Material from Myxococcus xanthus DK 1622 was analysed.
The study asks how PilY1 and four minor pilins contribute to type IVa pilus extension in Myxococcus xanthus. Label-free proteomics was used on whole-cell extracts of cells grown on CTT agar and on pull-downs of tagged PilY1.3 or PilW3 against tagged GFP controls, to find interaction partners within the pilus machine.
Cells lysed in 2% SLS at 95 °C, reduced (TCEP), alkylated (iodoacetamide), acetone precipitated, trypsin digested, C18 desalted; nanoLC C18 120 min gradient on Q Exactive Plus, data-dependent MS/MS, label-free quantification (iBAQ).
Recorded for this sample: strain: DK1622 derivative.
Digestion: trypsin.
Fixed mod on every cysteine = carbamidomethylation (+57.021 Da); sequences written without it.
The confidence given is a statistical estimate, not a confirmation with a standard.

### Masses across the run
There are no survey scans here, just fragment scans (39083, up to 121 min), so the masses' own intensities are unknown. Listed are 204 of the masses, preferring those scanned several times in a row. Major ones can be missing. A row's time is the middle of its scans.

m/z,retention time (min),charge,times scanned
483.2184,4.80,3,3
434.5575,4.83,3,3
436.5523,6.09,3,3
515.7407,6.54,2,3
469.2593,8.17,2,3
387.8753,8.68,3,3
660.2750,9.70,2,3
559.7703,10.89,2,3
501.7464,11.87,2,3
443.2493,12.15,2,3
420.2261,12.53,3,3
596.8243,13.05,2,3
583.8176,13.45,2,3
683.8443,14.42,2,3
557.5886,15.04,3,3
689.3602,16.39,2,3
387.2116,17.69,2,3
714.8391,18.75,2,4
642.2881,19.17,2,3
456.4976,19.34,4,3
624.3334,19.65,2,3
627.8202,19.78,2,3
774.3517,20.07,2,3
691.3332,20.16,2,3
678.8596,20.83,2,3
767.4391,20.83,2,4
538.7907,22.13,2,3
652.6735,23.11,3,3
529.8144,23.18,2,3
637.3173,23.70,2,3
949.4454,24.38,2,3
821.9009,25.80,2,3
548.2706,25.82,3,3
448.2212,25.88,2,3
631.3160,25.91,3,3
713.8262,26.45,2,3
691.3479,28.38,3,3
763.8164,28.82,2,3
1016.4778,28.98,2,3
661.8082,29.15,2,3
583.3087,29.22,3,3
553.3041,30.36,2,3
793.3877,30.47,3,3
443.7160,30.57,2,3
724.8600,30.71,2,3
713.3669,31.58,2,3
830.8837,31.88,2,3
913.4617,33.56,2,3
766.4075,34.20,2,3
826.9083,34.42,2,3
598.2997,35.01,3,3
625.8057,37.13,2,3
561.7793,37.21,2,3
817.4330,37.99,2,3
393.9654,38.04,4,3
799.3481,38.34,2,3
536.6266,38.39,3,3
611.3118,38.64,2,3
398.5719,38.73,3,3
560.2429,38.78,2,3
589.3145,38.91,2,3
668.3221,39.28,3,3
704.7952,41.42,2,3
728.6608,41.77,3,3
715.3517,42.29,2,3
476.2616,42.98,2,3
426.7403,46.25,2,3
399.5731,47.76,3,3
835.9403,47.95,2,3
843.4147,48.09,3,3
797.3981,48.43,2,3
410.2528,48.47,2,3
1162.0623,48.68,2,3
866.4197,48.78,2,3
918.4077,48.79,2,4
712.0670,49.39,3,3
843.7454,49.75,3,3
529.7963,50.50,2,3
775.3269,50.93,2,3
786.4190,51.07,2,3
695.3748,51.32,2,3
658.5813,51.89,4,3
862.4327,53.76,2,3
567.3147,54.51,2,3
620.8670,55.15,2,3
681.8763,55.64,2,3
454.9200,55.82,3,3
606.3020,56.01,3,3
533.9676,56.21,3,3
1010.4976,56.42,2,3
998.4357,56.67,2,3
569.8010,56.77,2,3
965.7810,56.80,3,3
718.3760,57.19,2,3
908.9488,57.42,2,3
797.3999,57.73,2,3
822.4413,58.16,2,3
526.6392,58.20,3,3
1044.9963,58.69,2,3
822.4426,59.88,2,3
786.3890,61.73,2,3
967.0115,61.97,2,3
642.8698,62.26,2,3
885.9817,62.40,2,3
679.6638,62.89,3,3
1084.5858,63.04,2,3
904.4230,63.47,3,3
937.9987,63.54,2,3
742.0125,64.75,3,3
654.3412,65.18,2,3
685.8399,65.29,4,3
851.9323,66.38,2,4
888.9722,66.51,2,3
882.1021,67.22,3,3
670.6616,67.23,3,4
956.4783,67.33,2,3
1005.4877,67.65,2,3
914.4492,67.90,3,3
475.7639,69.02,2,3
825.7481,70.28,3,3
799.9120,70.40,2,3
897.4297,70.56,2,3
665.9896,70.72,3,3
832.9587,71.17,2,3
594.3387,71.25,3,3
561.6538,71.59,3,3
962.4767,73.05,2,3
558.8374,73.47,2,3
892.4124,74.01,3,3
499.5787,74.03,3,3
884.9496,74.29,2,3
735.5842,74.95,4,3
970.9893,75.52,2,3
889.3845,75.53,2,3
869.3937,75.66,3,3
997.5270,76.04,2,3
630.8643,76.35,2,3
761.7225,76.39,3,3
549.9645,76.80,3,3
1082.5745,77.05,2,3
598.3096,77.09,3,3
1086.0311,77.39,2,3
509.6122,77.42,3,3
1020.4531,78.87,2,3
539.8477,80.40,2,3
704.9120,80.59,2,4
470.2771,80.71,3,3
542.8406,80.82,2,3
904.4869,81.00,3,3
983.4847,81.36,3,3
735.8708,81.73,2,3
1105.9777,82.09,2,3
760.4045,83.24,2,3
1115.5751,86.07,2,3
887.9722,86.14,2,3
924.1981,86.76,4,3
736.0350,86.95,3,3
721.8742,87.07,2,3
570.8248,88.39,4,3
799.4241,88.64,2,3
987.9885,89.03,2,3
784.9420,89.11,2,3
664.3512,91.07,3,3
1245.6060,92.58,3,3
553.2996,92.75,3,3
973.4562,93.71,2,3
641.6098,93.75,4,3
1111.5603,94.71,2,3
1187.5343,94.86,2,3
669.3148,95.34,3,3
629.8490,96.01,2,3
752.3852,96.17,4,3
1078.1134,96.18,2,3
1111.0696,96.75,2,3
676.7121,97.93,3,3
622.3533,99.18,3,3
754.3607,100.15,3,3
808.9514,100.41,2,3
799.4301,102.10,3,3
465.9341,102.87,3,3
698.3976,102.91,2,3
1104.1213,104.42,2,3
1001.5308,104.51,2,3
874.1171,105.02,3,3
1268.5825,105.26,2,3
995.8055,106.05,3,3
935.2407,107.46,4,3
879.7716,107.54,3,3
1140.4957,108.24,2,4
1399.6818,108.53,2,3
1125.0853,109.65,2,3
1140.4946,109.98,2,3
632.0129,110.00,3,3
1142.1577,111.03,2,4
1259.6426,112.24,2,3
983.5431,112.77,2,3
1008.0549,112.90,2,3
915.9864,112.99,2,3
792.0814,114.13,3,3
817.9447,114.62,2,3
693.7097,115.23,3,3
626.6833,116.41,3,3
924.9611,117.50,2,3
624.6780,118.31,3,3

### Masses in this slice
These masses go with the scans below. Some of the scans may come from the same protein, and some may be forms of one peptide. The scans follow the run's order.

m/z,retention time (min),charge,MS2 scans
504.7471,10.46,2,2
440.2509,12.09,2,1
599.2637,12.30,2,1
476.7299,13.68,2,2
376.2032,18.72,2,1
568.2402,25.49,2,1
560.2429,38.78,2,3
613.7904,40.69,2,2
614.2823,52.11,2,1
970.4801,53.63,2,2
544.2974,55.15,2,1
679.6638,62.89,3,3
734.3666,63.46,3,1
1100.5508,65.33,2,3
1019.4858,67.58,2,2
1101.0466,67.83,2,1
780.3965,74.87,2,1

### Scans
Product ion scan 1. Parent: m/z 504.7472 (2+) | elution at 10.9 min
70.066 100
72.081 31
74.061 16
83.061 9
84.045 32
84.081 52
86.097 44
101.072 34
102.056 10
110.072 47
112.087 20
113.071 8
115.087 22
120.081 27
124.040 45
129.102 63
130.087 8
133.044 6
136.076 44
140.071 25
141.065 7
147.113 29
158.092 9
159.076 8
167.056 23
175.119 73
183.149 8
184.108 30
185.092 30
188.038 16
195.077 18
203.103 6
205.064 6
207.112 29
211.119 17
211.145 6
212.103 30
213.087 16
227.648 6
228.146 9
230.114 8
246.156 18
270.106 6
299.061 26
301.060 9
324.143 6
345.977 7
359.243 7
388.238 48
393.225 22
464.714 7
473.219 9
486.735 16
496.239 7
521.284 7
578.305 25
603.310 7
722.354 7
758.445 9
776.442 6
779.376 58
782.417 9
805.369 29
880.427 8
Annotated peaks: 175.12 (y1) | 246.16 (y2) | 393.23 (y3) | 521.28 (y4) | 578.31 (y5) | 722.35 (y7) | 779.38 (y8) | 880.43 (y9) | 230.11 (b2) | 158.09 (y1-NH3) | 228.15 (y2-H2O) | 212.10 (b2-H2O) | 213.09 (b2-NH3) | 270.11 (b3-NH3) | 101.07 (a1) | 74.06 (immonium T) | 84.05 (immonium Q-NH3) | 112.09 (immonium R-NH3) | 120.08 (immonium F)
Top hit: QTGGSGQFAR, probability 99%
Source protein: Elongation factor G 1 (fusA1, Q1D9P5)

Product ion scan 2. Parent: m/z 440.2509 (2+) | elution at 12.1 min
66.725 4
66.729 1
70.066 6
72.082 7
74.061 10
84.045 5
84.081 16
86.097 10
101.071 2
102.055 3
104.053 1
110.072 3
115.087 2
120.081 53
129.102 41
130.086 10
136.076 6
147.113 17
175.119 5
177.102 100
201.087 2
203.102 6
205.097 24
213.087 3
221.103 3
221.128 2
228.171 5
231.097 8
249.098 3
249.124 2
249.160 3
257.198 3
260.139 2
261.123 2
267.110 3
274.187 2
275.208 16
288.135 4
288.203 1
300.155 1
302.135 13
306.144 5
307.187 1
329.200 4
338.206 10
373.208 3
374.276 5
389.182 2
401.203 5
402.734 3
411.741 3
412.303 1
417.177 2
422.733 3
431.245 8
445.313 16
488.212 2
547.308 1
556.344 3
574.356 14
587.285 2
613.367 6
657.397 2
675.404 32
Annotated peaks: 147.11 (y1) | 275.21 (y2) | 374.28 (y3) | 445.31 (y4) | 574.36 (y5) | 675.40 (y6) | 338.21 (y6(2+)) | 411.74 (y7(2+)) | 205.10 (b2) | 306.14 (b3) | 129.10 (y1-H2O) | 130.09 (y1-NH3) | 257.20 (y2-H2O) | 556.34 (y5-H2O) | 657.40 (y6-H2O) | 329.20 (y6-H2O(2+)) | 402.73 (y7-H2O(2+)) | 288.14 (b3-H2O) | 417.18 (b4-H2O) | 488.21 (b5-H2O) | 587.29 (b6-H2O) | 177.10 (a2) | 431.25 (prec-H2O(2+)) | 201.09 (int EA) | 203.10 (int TE-CO) | 213.09 (int TE-H2O) | 221.13 (int FT-CO) | 228.17 (int VK) | 231.10 (int TE) | 249.12 (int FT) | 300.16 (int EAV) | 302.14 (int TEA) | 401.20 (int TEAV) | 72.08 (immonium V) | 74.06 (immonium T) | 84.05 (immonium E-H2O) | 84.08 (immonium K-NH3) | 102.06 (immonium E) | 120.08 (immonium F)
Top hit: GFTEAVKK, probability 99%
Source protein: Elongation factor G 1 (fusA1, Q1D9P5)

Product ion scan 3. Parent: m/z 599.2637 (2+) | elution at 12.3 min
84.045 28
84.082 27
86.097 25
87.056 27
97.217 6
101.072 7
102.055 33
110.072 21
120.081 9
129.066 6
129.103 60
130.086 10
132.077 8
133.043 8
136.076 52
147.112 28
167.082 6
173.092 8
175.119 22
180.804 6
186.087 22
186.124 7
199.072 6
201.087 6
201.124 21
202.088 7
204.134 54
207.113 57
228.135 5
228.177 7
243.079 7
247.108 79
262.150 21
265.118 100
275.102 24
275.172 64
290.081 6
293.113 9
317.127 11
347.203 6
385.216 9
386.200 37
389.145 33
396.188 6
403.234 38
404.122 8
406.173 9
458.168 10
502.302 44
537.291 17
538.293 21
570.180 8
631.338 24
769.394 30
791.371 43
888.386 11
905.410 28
Annotated peaks: 147.11 (y1) | 204.13 (y2) | 275.17 (y3) | 403.23 (y4) | 502.30 (y5) | 631.34 (y6) | 791.37 (y7) | 396.19 (y7(2+)) | 905.41 (y8) | 293.11 (b2) | 129.10 (y1-H2O) | 130.09 (y1-NH3) | 186.12 (y2-H2O) | 385.22 (y4-H2O) | 386.20 (y4-NH3) | 888.39 (y8-NH3) | 275.10 (b2-H2O) | 389.15 (b3-H2O) | 102.06 (a1) | 265.12 (a2) | 129.07 (int AG) | 228.14 (int VQ) | 290.08 (int CE) | 404.12 (int NCE) | 84.05 (immonium E-H2O) | 84.08 (immonium K-NH3) | 87.06 (immonium N) | 101.07 (immonium Q) | 133.04 (immonium C(cam)) | 136.08 (immonium Y)
Top hit: EYNCEVQAGK, probability 99%
Source protein: Elongation factor G 1 (fusA1, Q1D9P5)

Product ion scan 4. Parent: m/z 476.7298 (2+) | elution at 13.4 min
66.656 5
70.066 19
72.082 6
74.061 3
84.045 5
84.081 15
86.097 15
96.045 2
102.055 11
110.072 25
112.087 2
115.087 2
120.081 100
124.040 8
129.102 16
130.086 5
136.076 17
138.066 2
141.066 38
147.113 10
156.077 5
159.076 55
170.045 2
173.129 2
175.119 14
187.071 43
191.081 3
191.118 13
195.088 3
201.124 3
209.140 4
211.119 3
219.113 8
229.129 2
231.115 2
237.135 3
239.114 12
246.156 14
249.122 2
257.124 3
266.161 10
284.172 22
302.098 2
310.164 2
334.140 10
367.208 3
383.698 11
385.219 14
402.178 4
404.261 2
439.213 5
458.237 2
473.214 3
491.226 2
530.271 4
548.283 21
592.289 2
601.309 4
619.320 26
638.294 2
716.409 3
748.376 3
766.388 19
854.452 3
Annotated peaks: 147.11 (y1) | 284.17 (y2) | 385.22 (y3) | 548.28 (y4) | 619.32 (y5) | 310.16 (y5(2+)) | 766.39 (y6) | 383.70 (y6(2+)) | 187.07 (b2) | 334.14 (b3) | 129.10 (y1-H2O) | 130.09 (y1-NH3) | 266.16 (y2-H2O) | 367.21 (y3-H2O) | 530.27 (y4-H2O) | 601.31 (y5-H2O) | 748.38 (y6-H2O) | 439.21 (y7-H2O(2+)) | 159.08 (a2) | 191.12 (int FA-CO) | 211.12 (int TH-CO) | 219.11 (int FA) | 239.11 (int TH) | 402.18 (int YTH) | 473.21 (int AYTH) | 74.06 (immonium T) | 84.05 (immonium E-H2O) | 84.08 (immonium K-NH3) | 102.06 (immonium E) | 110.07 (immonium H) | 120.08 (immonium F) | 136.08 (immonium Y)
Top hit: GEFAYTHK, probability 99%
Source protein: Elongation factor G 1 (fusA1, Q1D9P5)

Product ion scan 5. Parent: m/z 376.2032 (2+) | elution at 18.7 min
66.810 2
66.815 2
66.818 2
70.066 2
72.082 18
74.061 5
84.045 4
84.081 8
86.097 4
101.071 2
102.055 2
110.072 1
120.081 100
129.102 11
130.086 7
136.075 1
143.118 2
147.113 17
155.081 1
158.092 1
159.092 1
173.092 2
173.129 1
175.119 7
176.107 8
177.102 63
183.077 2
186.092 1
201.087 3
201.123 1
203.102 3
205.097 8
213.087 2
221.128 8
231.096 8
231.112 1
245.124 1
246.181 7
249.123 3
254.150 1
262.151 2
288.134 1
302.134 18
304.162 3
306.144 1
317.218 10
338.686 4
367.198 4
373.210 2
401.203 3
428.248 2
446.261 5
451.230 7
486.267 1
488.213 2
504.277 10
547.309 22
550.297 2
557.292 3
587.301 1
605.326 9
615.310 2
Relative to scan 2, this peptide measures about 128.10 Da lighter. Shared peaks include scan 2's b2, b3 and y1. Moved by the same mass: that scan's y3 to 246.18 (y2 here), y4 to 317.22 (y3 here), y5 to 446.26 (y4 here), y6 to 547.31 (y5 here).
Annotated peaks: 147.11 (y1) | 246.18 (y2) | 317.22 (y3) | 446.26 (y4) | 547.31 (y5) | 205.10 (b2) | 306.14 (b3) | 129.10 (y1-H2O) | 130.09 (y1-NH3) | 428.25 (y4-H2O) | 338.69 (y6-H2O(2+)) | 288.13 (b3-H2O) | 488.21 (b5-H2O) | 177.10 (a2) | 367.20 (prec-H2O(2+)) | 173.09 (int EA-CO) | 183.08 (int EA-H2O) | 201.09 (int EA) | 203.10 (int TE-CO) | 213.09 (int TE-H2O) | 221.13 (int FT-CO) | 231.10 (int TE) | 231.11 (int FT-H2O) | 249.12 (int FT) | 302.13 (int TEA) | 401.20 (int TEAV) | 72.08 (immonium V) | 74.06 (immonium T) | 84.05 (immonium E-H2O) | 84.08 (immonium K-NH3) | 102.06 (immonium E) | 120.08 (immonium F)
Top hit: GFTEAVK, probability 99%
Source protein: Elongation factor G 1 (fusA1, Q1D9P5)

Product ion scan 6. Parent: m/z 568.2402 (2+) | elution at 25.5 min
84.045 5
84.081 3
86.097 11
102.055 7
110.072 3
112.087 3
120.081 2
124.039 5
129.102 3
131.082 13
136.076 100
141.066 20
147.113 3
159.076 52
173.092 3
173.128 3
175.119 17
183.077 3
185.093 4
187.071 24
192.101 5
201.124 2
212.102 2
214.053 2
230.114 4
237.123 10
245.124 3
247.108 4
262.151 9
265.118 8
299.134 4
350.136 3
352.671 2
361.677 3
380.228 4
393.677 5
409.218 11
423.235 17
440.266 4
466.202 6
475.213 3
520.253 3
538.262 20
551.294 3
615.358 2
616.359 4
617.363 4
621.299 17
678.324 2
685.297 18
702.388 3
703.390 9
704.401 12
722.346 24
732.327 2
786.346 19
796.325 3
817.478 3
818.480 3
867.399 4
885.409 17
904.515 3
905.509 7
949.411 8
Annotated peaks: 175.12 (y1) | 262.15 (y2) | 409.22 (y3) | 538.26 (y4) | 685.30 (y5) | 786.35 (y6) | 393.68 (y6(2+)) | 949.41 (y7) | 475.21 (y7(2+)) | 187.07 (b2) | 350.14 (b3) | 245.12 (y2-NH3) | 520.25 (y4-H2O) | 621.30 (y5-CH4SO) | 722.35 (y6-CH4SO) | 361.68 (y6-CH4SO(2+)) | 885.41 (y7-CH4SO) | 466.20 (y7-H2O(2+)) | 159.08 (a2) | 237.12 (int YT-CO) | 247.11 (int YT-H2O) | 265.12 (int YT) | 84.05 (immonium E-H2O) | 102.06 (immonium E) | 112.09 (immonium R-NH3) | 120.08 (immonium F) | 136.08 (immonium Y)
Top hit: GEYTM[Oxidation]EFSR, probability 99%
Source protein: Elongation factor G 1 (fusA1, Q1D9P5)

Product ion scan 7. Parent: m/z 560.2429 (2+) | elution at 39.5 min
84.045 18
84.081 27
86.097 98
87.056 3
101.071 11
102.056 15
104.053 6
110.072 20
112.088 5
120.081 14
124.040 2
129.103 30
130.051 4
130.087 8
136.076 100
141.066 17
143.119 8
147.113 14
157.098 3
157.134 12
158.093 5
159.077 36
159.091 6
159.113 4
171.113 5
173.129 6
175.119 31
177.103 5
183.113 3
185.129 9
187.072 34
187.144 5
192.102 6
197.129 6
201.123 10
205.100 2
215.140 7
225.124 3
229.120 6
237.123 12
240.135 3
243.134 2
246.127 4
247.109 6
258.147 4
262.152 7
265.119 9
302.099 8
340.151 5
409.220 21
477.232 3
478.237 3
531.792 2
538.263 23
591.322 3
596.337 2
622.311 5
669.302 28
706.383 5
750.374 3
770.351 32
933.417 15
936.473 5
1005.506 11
Compared with scan 6, the neutral mass is about 15.99 Da lighter. Recurring here: scan 6's b2, y1, y2, y3 and y4. Moved by the same mass: scan 6's y5 to 669.30, y6 to 770.35, y7 to 933.42.
Annotated peaks: 175.12 (y1) | 262.15 (y2) | 409.22 (y3) | 538.26 (y4) | 669.30 (y5) | 770.35 (y6) | 933.42 (y7) | 187.07 (b2) | 158.09 (y1-NH3) | 159.08 (a2) | 237.12 (int YT-CO) | 247.11 (int YT-H2O) | 265.12 (int YT) | 84.05 (immonium E-H2O) | 102.06 (immonium E) | 104.05 (immonium M) | 112.09 (immonium R-NH3) | 120.08 (immonium F) | 136.08 (immonium Y)
Top hit: GEYTMEFSR, probability 99%
Source protein: Elongation factor G 1 (fusA1, Q1D9P5)

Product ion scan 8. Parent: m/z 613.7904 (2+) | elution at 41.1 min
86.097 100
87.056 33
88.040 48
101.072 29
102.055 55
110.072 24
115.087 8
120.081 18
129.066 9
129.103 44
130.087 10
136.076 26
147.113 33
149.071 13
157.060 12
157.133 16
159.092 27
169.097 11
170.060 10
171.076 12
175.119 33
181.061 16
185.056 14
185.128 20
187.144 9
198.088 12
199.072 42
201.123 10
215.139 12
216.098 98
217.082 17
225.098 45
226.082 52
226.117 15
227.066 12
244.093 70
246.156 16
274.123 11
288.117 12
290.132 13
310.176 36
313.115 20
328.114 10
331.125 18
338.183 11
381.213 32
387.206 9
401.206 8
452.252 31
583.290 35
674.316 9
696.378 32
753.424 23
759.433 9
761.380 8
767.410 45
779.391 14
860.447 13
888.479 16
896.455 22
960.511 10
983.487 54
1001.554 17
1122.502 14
Annotated peaks: 147.11 (y1) | 310.18 (y2) | 381.21 (y3) | 452.25 (y4) | 583.29 (y5) | 696.38 (y6) | 767.41 (y7) | 896.46 (y8) | 983.49 (y9) | 244.09 (b2) | 331.13 (b3) | 129.10 (y1-H2O) | 130.09 (y1-NH3) | 226.08 (b2-H2O) | 227.07 (b2-NH3) | 313.12 (b3-H2O) | 87.06 (a1) | 216.10 (a2) | 157.13 (int AL-CO) | 185.13 (int AL) | 199.07 (int ES-H2O) | 217.08 (int ES) | 274.12 (int MAA) | 288.12 (int SEA) | 387.21 (int ALMA) | 401.21 (int SEAL) | 86.10 (immonium L/I) | 102.06 (immonium E) | 136.08 (immonium Y)
Top hit: NESEALMAAYK, probability 99%
Source protein: Elongation factor G 1 (fusA1, Q1D9P5)

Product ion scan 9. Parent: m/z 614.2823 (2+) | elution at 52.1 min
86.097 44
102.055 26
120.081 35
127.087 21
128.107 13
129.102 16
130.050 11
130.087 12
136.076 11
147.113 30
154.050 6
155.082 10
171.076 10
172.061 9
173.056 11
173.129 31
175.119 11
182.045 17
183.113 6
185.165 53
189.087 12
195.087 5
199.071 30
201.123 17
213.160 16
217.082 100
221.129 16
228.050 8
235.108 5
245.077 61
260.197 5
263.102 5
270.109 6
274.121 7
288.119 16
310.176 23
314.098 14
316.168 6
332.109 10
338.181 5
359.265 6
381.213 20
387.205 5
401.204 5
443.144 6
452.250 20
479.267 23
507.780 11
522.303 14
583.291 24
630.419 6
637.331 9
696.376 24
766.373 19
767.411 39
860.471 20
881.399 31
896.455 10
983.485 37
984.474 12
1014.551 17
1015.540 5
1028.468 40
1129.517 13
Against scan 8, the neutral mass is about 0.98 Da heavier. Recurring here: scan 8's y2, y3, y4, y5, y6, y7, y8 and y9. Shifted by that mass: scan 8's b2 to 245.08, b3 to 332.11.
Annotated peaks: 147.11 (y1) | 310.18 (y2) | 381.21 (y3) | 452.25 (y4) | 583.29 (y5) | 696.38 (y6) | 767.41 (y7) | 896.46 (y8) | 983.49 (y9) | 245.08 (b2) | 332.11 (b3) | 129.10 (y1-H2O) | 130.09 (y1-NH3) | 228.05 (b2-NH3) | 314.10 (b3-H2O) | 443.14 (b4-H2O) | 217.08 (a2) | 235.11 (int AY) | 270.11 (int SEA-H2O) | 274.12 (int MAA) | 288.12 (int SEA) | 316.17 (int ALM) | 387.21 (int ALMA) | 401.20 (int SEAL) | 86.10 (immonium L/I) | 102.06 (immonium E) | 136.08 (immonium Y)
Top hit: N[Deamidated]ESEALMAAYK, probability 95%
Source protein: Elongation factor G 1 (fusA1, Q1D9P5)

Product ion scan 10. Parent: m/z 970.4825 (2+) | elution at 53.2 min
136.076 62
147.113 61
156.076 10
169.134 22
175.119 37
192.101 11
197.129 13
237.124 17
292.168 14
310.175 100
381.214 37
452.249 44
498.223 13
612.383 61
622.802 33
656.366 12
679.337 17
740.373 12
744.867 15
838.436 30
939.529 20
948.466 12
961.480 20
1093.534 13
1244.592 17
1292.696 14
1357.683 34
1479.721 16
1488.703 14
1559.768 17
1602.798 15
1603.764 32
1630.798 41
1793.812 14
Relative to scan 8, this peptide measures about 713.38 Da heavier. Recurring here: that scan's y1, y2, y3 and y4.
Annotated peaks: 147.11 (y1) | 310.18 (y2) | 381.21 (y3) | 452.25 (y4) | 1479.72 (y13) | 740.37 (y13(2+)) | 838.44 (y15(2+)) | 1244.59 (b11) | 622.80 (b11(2+)) | 1357.68 (b12) | 679.34 (b12(2+)) | 1488.70 (b13) | 744.87 (b13(2+)) | 1559.77 (b14) | 1630.80 (b15) | 292.17 (y2-H2O) | 237.12 (a2) | 1602.80 (a15) | 961.48 (prec-H2O(2+)) | 169.13 (int PV-CO) | 197.13 (int PV) | 136.08 (immonium Y)
Top hit: YTPVPRNESEALMAAYK, probability 99%
Source protein: Elongation factor G 1 (fusA1, Q1D9P5)

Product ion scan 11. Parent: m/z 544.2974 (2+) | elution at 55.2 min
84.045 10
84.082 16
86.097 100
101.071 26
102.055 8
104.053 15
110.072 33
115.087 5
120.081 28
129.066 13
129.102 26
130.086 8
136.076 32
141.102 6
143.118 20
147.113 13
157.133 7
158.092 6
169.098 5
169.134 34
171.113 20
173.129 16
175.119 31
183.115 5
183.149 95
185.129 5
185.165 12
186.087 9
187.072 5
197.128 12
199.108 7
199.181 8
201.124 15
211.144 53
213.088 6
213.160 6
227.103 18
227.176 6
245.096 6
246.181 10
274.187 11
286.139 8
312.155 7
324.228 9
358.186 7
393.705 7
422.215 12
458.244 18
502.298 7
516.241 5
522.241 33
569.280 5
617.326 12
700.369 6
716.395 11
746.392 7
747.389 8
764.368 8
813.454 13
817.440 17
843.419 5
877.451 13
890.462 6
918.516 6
Annotated peaks: 147.11 (y1) | 522.24 (y4) | 764.37 (y6) | 877.45 (y7) | 211.14 (b2) | 324.23 (b3) | 129.10 (y1-H2O) | 130.09 (y1-NH3) | 458.24 (y4-CH4SO) | 700.37 (y6-CH4SO) | 813.45 (y7-CH4SO) | 183.15 (a2) | 84.05 (immonium E-H2O) | 84.08 (immonium K-NH3) | 86.10 (immonium L/I) | 102.06 (immonium E) | 104.05 (immonium M)
Top hit: PIILEPMM[Oxidation]K, probability 50%; alternatively PIILEPM[Oxidation]MK, probability 45%
The doubt is over which residue is modified.
Source protein: Elongation factor G 1 (fusA1, Q1D9P5)

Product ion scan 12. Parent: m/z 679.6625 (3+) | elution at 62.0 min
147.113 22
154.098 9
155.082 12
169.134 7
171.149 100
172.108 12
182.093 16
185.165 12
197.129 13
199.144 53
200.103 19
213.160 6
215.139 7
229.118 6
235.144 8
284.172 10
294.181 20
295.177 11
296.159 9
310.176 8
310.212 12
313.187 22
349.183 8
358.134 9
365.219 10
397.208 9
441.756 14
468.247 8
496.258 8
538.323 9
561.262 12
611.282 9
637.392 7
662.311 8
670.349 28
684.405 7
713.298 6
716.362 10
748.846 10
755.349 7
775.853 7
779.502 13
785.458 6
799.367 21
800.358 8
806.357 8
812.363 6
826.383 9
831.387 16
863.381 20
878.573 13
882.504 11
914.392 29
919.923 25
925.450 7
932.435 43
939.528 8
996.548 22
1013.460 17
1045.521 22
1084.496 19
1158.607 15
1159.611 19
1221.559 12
Annotated peaks: 147.11 (y1) | 294.18 (y2) | 365.22 (y3) | 496.26 (y4) | 799.37 (y7) | 914.39 (y8) | 1013.46 (y9) | 1084.50 (y10) | 1221.56 (y11) | 611.28 (y11(2+)) | 748.85 (y14(2+)) | 806.36 (y15(2+)) | 863.38 (y16(2+)) | 919.92 (y17(2+)) | 199.14 (b2) | 171.15 (a2) | 185.17 (int VI-CO) | 213.16 (int VI) | 358.13 (int NDGA)
Top hit: VVINDGAFHAVDSSEMAFK, probability 99%
Source protein: Elongation factor G 1 (fusA1, Q1D9P5)
Probably co-isolated: KLPVIVEVYGGPTTTVVHK, 3+, precursor 679.73. Ions: 284.17 (y2) | 684.41 (y6) | 779.50 (b7) | 878.57 (b8) | 882.50 (y8) | 939.53 (y9) | 996.55 (y10) | 1159.61 (y11)

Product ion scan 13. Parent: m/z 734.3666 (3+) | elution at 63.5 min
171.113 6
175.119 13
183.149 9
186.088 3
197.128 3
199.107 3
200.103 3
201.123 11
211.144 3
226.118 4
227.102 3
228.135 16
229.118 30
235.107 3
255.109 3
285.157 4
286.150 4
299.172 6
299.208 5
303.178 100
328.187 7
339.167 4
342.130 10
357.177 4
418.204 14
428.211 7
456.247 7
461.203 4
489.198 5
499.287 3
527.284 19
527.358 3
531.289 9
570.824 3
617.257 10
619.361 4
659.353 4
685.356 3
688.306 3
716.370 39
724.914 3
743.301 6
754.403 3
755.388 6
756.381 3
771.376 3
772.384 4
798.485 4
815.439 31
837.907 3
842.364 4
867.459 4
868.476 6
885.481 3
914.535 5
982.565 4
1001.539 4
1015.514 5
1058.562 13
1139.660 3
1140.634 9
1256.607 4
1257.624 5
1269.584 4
Annotated peaks: 175.12 (y1) | 303.18 (y2) | 418.20 (y3) | 531.29 (y4) | 659.35 (y5) | 716.37 (y6) | 815.44 (y7) | 1001.54 (y9) | 1058.56 (y10) | 837.91 (y15(2+)) | 229.12 (b2) | 328.19 (b3) | 456.25 (b4) | 527.28 (b5) | 286.15 (y2-NH3) | 1269.58 (b12-H2O) | 201.12 (a2) | 499.29 (a5) | 186.09 (int QG) | 199.11 (int PE-CO) | 200.10 (int QA) | 227.10 (int PE) | 228.14 (int VQ) | 285.16 (int VGQ) | 299.17 (int VQA) | 339.17 (int EVQ-H2O) | 342.13 (int PED) | 357.18 (int EVQ) | 428.21 (int EVQA) | 489.20 (int PEDF) | 617.26 (int PEDFQ)
Top hit: VEVQAPEDFQGSVVGQLN[Deamidated]QR, probability 99%
Source protein: Elongation factor G 1 (fusA1, Q1D9P5)

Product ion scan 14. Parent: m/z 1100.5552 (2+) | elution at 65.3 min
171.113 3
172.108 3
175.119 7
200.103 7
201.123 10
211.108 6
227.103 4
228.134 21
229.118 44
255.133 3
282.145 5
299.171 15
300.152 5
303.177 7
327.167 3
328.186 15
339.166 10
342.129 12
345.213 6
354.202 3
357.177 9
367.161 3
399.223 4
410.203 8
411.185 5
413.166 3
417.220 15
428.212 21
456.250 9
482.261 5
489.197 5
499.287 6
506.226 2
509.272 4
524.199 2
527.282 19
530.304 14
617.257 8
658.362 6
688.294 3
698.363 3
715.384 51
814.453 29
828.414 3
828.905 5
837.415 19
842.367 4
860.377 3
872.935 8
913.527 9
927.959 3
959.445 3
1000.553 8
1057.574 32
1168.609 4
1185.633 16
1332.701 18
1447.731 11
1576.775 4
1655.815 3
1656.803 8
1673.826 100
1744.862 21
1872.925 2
Against scan 13, this peptide measures about 0.98 Da lighter. The peaks in common include that scan's b2, b3, b4, b5, y1 and y2. Shifted by that mass: that scan's y3 to 417.22, y4 to 530.30, y5 to 658.36, y6 to 715.38, y7 to 814.45.
Annotated peaks: 175.12 (y1) | 303.18 (y2) | 417.22 (y3) | 530.30 (y4) | 658.36 (y5) | 715.38 (y6) | 814.45 (y7) | 913.53 (y8) | 1000.55 (y9) | 1057.57 (y10) | 1185.63 (y11) | 1332.70 (y12) | 1447.73 (y13) | 1576.78 (y14) | 1673.83 (y15) | 837.42 (y15(2+)) | 1744.86 (y16) | 872.94 (y16(2+)) | 1872.93 (y17) | 229.12 (b2) | 328.19 (b3) | 456.25 (b4) | 527.28 (b5) | 698.36 (y6-NH3) | 1168.61 (y11-NH3) | 1655.82 (y15-H2O) | 1656.80 (y15-NH3) | 828.41 (y15-H2O(2+)) | 828.91 (y15-NH3(2+)) | 927.96 (y17-H2O(2+)) | 211.11 (b2-H2O) | 509.27 (b5-H2O) | 201.12 (a2) | 499.29 (a5) | 172.11 (int QA-CO) | 200.10 (int QA) | 227.10 (int PE) | 228.13 (int VQ) | 299.17 (int VQA) | 339.17 (int EVQ-H2O) | 342.13 (int PED) | 357.18 (int EVQ) | 413.17 (int APED) | 428.21 (int EVQA) | 489.20 (int PEDF) | 617.26 (int PEDFQ)
Top hit: VEVQAPEDFQGSVVGQLNQR, probability 99%
Source protein: Elongation factor G 1 (fusA1, Q1D9P5)

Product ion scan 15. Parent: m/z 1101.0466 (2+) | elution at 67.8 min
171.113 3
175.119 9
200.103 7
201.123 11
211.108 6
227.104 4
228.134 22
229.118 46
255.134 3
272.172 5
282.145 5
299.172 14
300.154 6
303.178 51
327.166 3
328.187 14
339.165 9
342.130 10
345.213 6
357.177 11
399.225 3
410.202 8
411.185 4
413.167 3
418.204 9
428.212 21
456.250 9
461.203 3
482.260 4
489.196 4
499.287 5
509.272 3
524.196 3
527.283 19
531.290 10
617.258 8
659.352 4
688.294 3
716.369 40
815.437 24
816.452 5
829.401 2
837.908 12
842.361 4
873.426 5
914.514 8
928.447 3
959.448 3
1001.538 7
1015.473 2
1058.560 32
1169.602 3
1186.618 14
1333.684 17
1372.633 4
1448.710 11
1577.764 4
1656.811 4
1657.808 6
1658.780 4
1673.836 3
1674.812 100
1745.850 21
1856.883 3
Same neutral mass as scan 13, in a different charge state, but 4 min later. The peaks in common include that scan's y3, y4, y5, y6, y7, y9, y10 and y15(2+).
Annotated peaks: 175.12 (y1) | 303.18 (y2) | 418.20 (y3) | 531.29 (y4) | 659.35 (y5) | 716.37 (y6) | 815.44 (y7) | 914.51 (y8) | 1001.54 (y9) | 1058.56 (y10) | 1186.62 (y11) | 1333.68 (y12) | 1448.71 (y13) | 1577.76 (y14) | 1674.81 (y15) | 837.91 (y15(2+)) | 1745.85 (y16) | 873.43 (y16(2+)) | 229.12 (b2) | 328.19 (b3) | 456.25 (b4) | 527.28 (b5) | 1015.47 (b9) | 1169.60 (y11-NH3) | 1656.81 (y15-H2O) | 829.40 (y15-NH3(2+)) | 1856.88 (y17-NH3) | 928.45 (y17-H2O(2+)) | 211.11 (b2-H2O) | 509.27 (b5-H2O) | 201.12 (a2) | 499.29 (a5) | 200.10 (int QA) | 227.10 (int PE) | 228.13 (int VQ) | 299.17 (int VQA) | 339.17 (int EVQ-H2O) | 342.13 (int PED) | 357.18 (int EVQ) | 413.17 (int APED) | 428.21 (int EVQA) | 489.20 (int PEDF) | 617.26 (int PEDFQ) | 1657.81 (y15-H2O+i)
Top hit: VEVQAPEDFQGSVVGQLN[Deamidated]QR, probability 99%
Source protein: Elongation factor G 1 (fusA1, Q1D9P5)

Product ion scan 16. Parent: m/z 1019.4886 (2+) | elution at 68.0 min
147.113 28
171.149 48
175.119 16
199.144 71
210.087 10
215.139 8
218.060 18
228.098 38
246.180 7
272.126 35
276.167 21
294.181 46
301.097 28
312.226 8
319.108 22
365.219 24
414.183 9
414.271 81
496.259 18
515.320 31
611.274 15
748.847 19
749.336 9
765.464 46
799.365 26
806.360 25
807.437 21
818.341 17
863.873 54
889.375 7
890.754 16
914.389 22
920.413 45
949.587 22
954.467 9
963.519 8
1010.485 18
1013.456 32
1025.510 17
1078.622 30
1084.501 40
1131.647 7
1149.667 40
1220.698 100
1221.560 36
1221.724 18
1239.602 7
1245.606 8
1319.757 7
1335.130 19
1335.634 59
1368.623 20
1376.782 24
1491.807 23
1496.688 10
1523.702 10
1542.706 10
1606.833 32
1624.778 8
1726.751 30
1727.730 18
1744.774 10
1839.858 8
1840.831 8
Relative to scan 12, this peptide measures about 1.00 Da heavier. Shared peaks include scan 12's y4, y7, y8, y9, y10, y11, y14(2+) and y15(2+). Shifted by that mass, divided by the ion's charge: scan 12's y16(2+) to 863.87, y17(2+) to 920.41.
Annotated peaks: 147.11 (y1) | 294.18 (y2) | 365.22 (y3) | 496.26 (y4) | 799.37 (y7) | 914.39 (y8) | 1013.46 (y9) | 1084.50 (y10) | 1221.56 (y11) | 1368.62 (y12) | 1496.69 (y14) | 748.85 (y14(2+)) | 806.36 (y15(2+)) | 1726.75 (y16) | 863.87 (y16(2+)) | 920.41 (y17(2+)) | 199.14 (b2) | 312.23 (b3) | 954.47 (b9) | 1025.51 (b10) | 1239.60 (b12) | 1542.71 (b15) | 1744.77 (b17) | 171.15 (a2) | 1010.49 (prec-H2O(2+))
Top hit: VVIN[Deamidated]DGAFHAVDSSEMAFK, probability 99%
Source protein: Elongation factor G 1 (fusA1, Q1D9P5)

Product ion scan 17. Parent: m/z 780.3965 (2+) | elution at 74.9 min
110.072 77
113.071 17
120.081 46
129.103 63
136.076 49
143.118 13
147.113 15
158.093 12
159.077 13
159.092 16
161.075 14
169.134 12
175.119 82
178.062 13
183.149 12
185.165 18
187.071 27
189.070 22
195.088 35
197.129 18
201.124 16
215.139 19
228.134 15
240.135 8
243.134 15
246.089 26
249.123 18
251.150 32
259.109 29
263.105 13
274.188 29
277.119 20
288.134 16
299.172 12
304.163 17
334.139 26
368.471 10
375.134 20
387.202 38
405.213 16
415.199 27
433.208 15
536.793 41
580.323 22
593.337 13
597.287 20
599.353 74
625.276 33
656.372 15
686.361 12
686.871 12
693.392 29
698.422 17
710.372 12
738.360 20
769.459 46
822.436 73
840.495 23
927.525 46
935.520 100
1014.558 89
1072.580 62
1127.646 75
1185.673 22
Annotated peaks: 175.12 (y1) | 304.16 (y2) | 693.39 (y5) | 822.44 (y6) | 935.52 (y7) | 1072.58 (y8) | 536.79 (y8(2+)) | 1185.67 (y9) | 593.34 (y9(2+)) | 686.36 (y11(2+)) | 189.07 (b2) | 246.09 (b3) | 375.13 (b4) | 625.28 (b6) | 738.36 (b7) | 158.09 (y1-NH3) | 161.08 (a2) | 110.07 (immonium H) | 136.08 (immonium Y)
Top hit: GMGELHLEIYIER, probability 99%
Source protein: Elongation factor G 1 (fusA1, Q1D9P5)

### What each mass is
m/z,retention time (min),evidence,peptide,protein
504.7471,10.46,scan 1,QTGGSGQFAR,fusA1
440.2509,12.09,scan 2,GFTEAVKK,fusA1
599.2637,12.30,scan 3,EYNCEVQAGK,fusA1
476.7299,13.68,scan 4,GEFAYTHK,fusA1
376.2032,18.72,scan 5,GFTEAVK,fusA1
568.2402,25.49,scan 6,GEYTM[Oxidation]EFSR,fusA1
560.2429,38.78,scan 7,GEYTMEFSR,fusA1
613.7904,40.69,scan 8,NESEALMAAYK,fusA1
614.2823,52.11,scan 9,N[Deamidated]ESEALMAAYK,fusA1
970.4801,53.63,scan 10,YTPVPRNESEALMAAYK,fusA1
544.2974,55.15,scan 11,PIILEPMM[Oxidation]K (site uncertain),fusA1
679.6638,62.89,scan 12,VVINDGAFHAVDSSEMAFK,fusA1
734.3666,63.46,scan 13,VEVQAPEDFQGSVVGQLN[Deamidated]QR,fusA1
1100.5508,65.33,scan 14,VEVQAPEDFQGSVVGQLNQR,fusA1
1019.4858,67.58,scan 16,VVIN[Deamidated]DGAFHAVDSSEMAFK,fusA1
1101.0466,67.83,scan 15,VEVQAPEDFQGSVVGQLN[Deamidated]QR,fusA1
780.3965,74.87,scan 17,GMGELHLEIYIER,fusA1

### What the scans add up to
- Scans 1, 2, 3, 4, 5, 6, 7, 8, 9, 10, 11, 12, 13, 14, 15, 16 and 17: 12 peptides of Elongation factor G 1 (fusA1, Q1D9P5). These scans cover residues 452-464, 468-477, 490-497, 499-508, 546-553, 566-584, 600-628 and 668-693 of its 704 residues.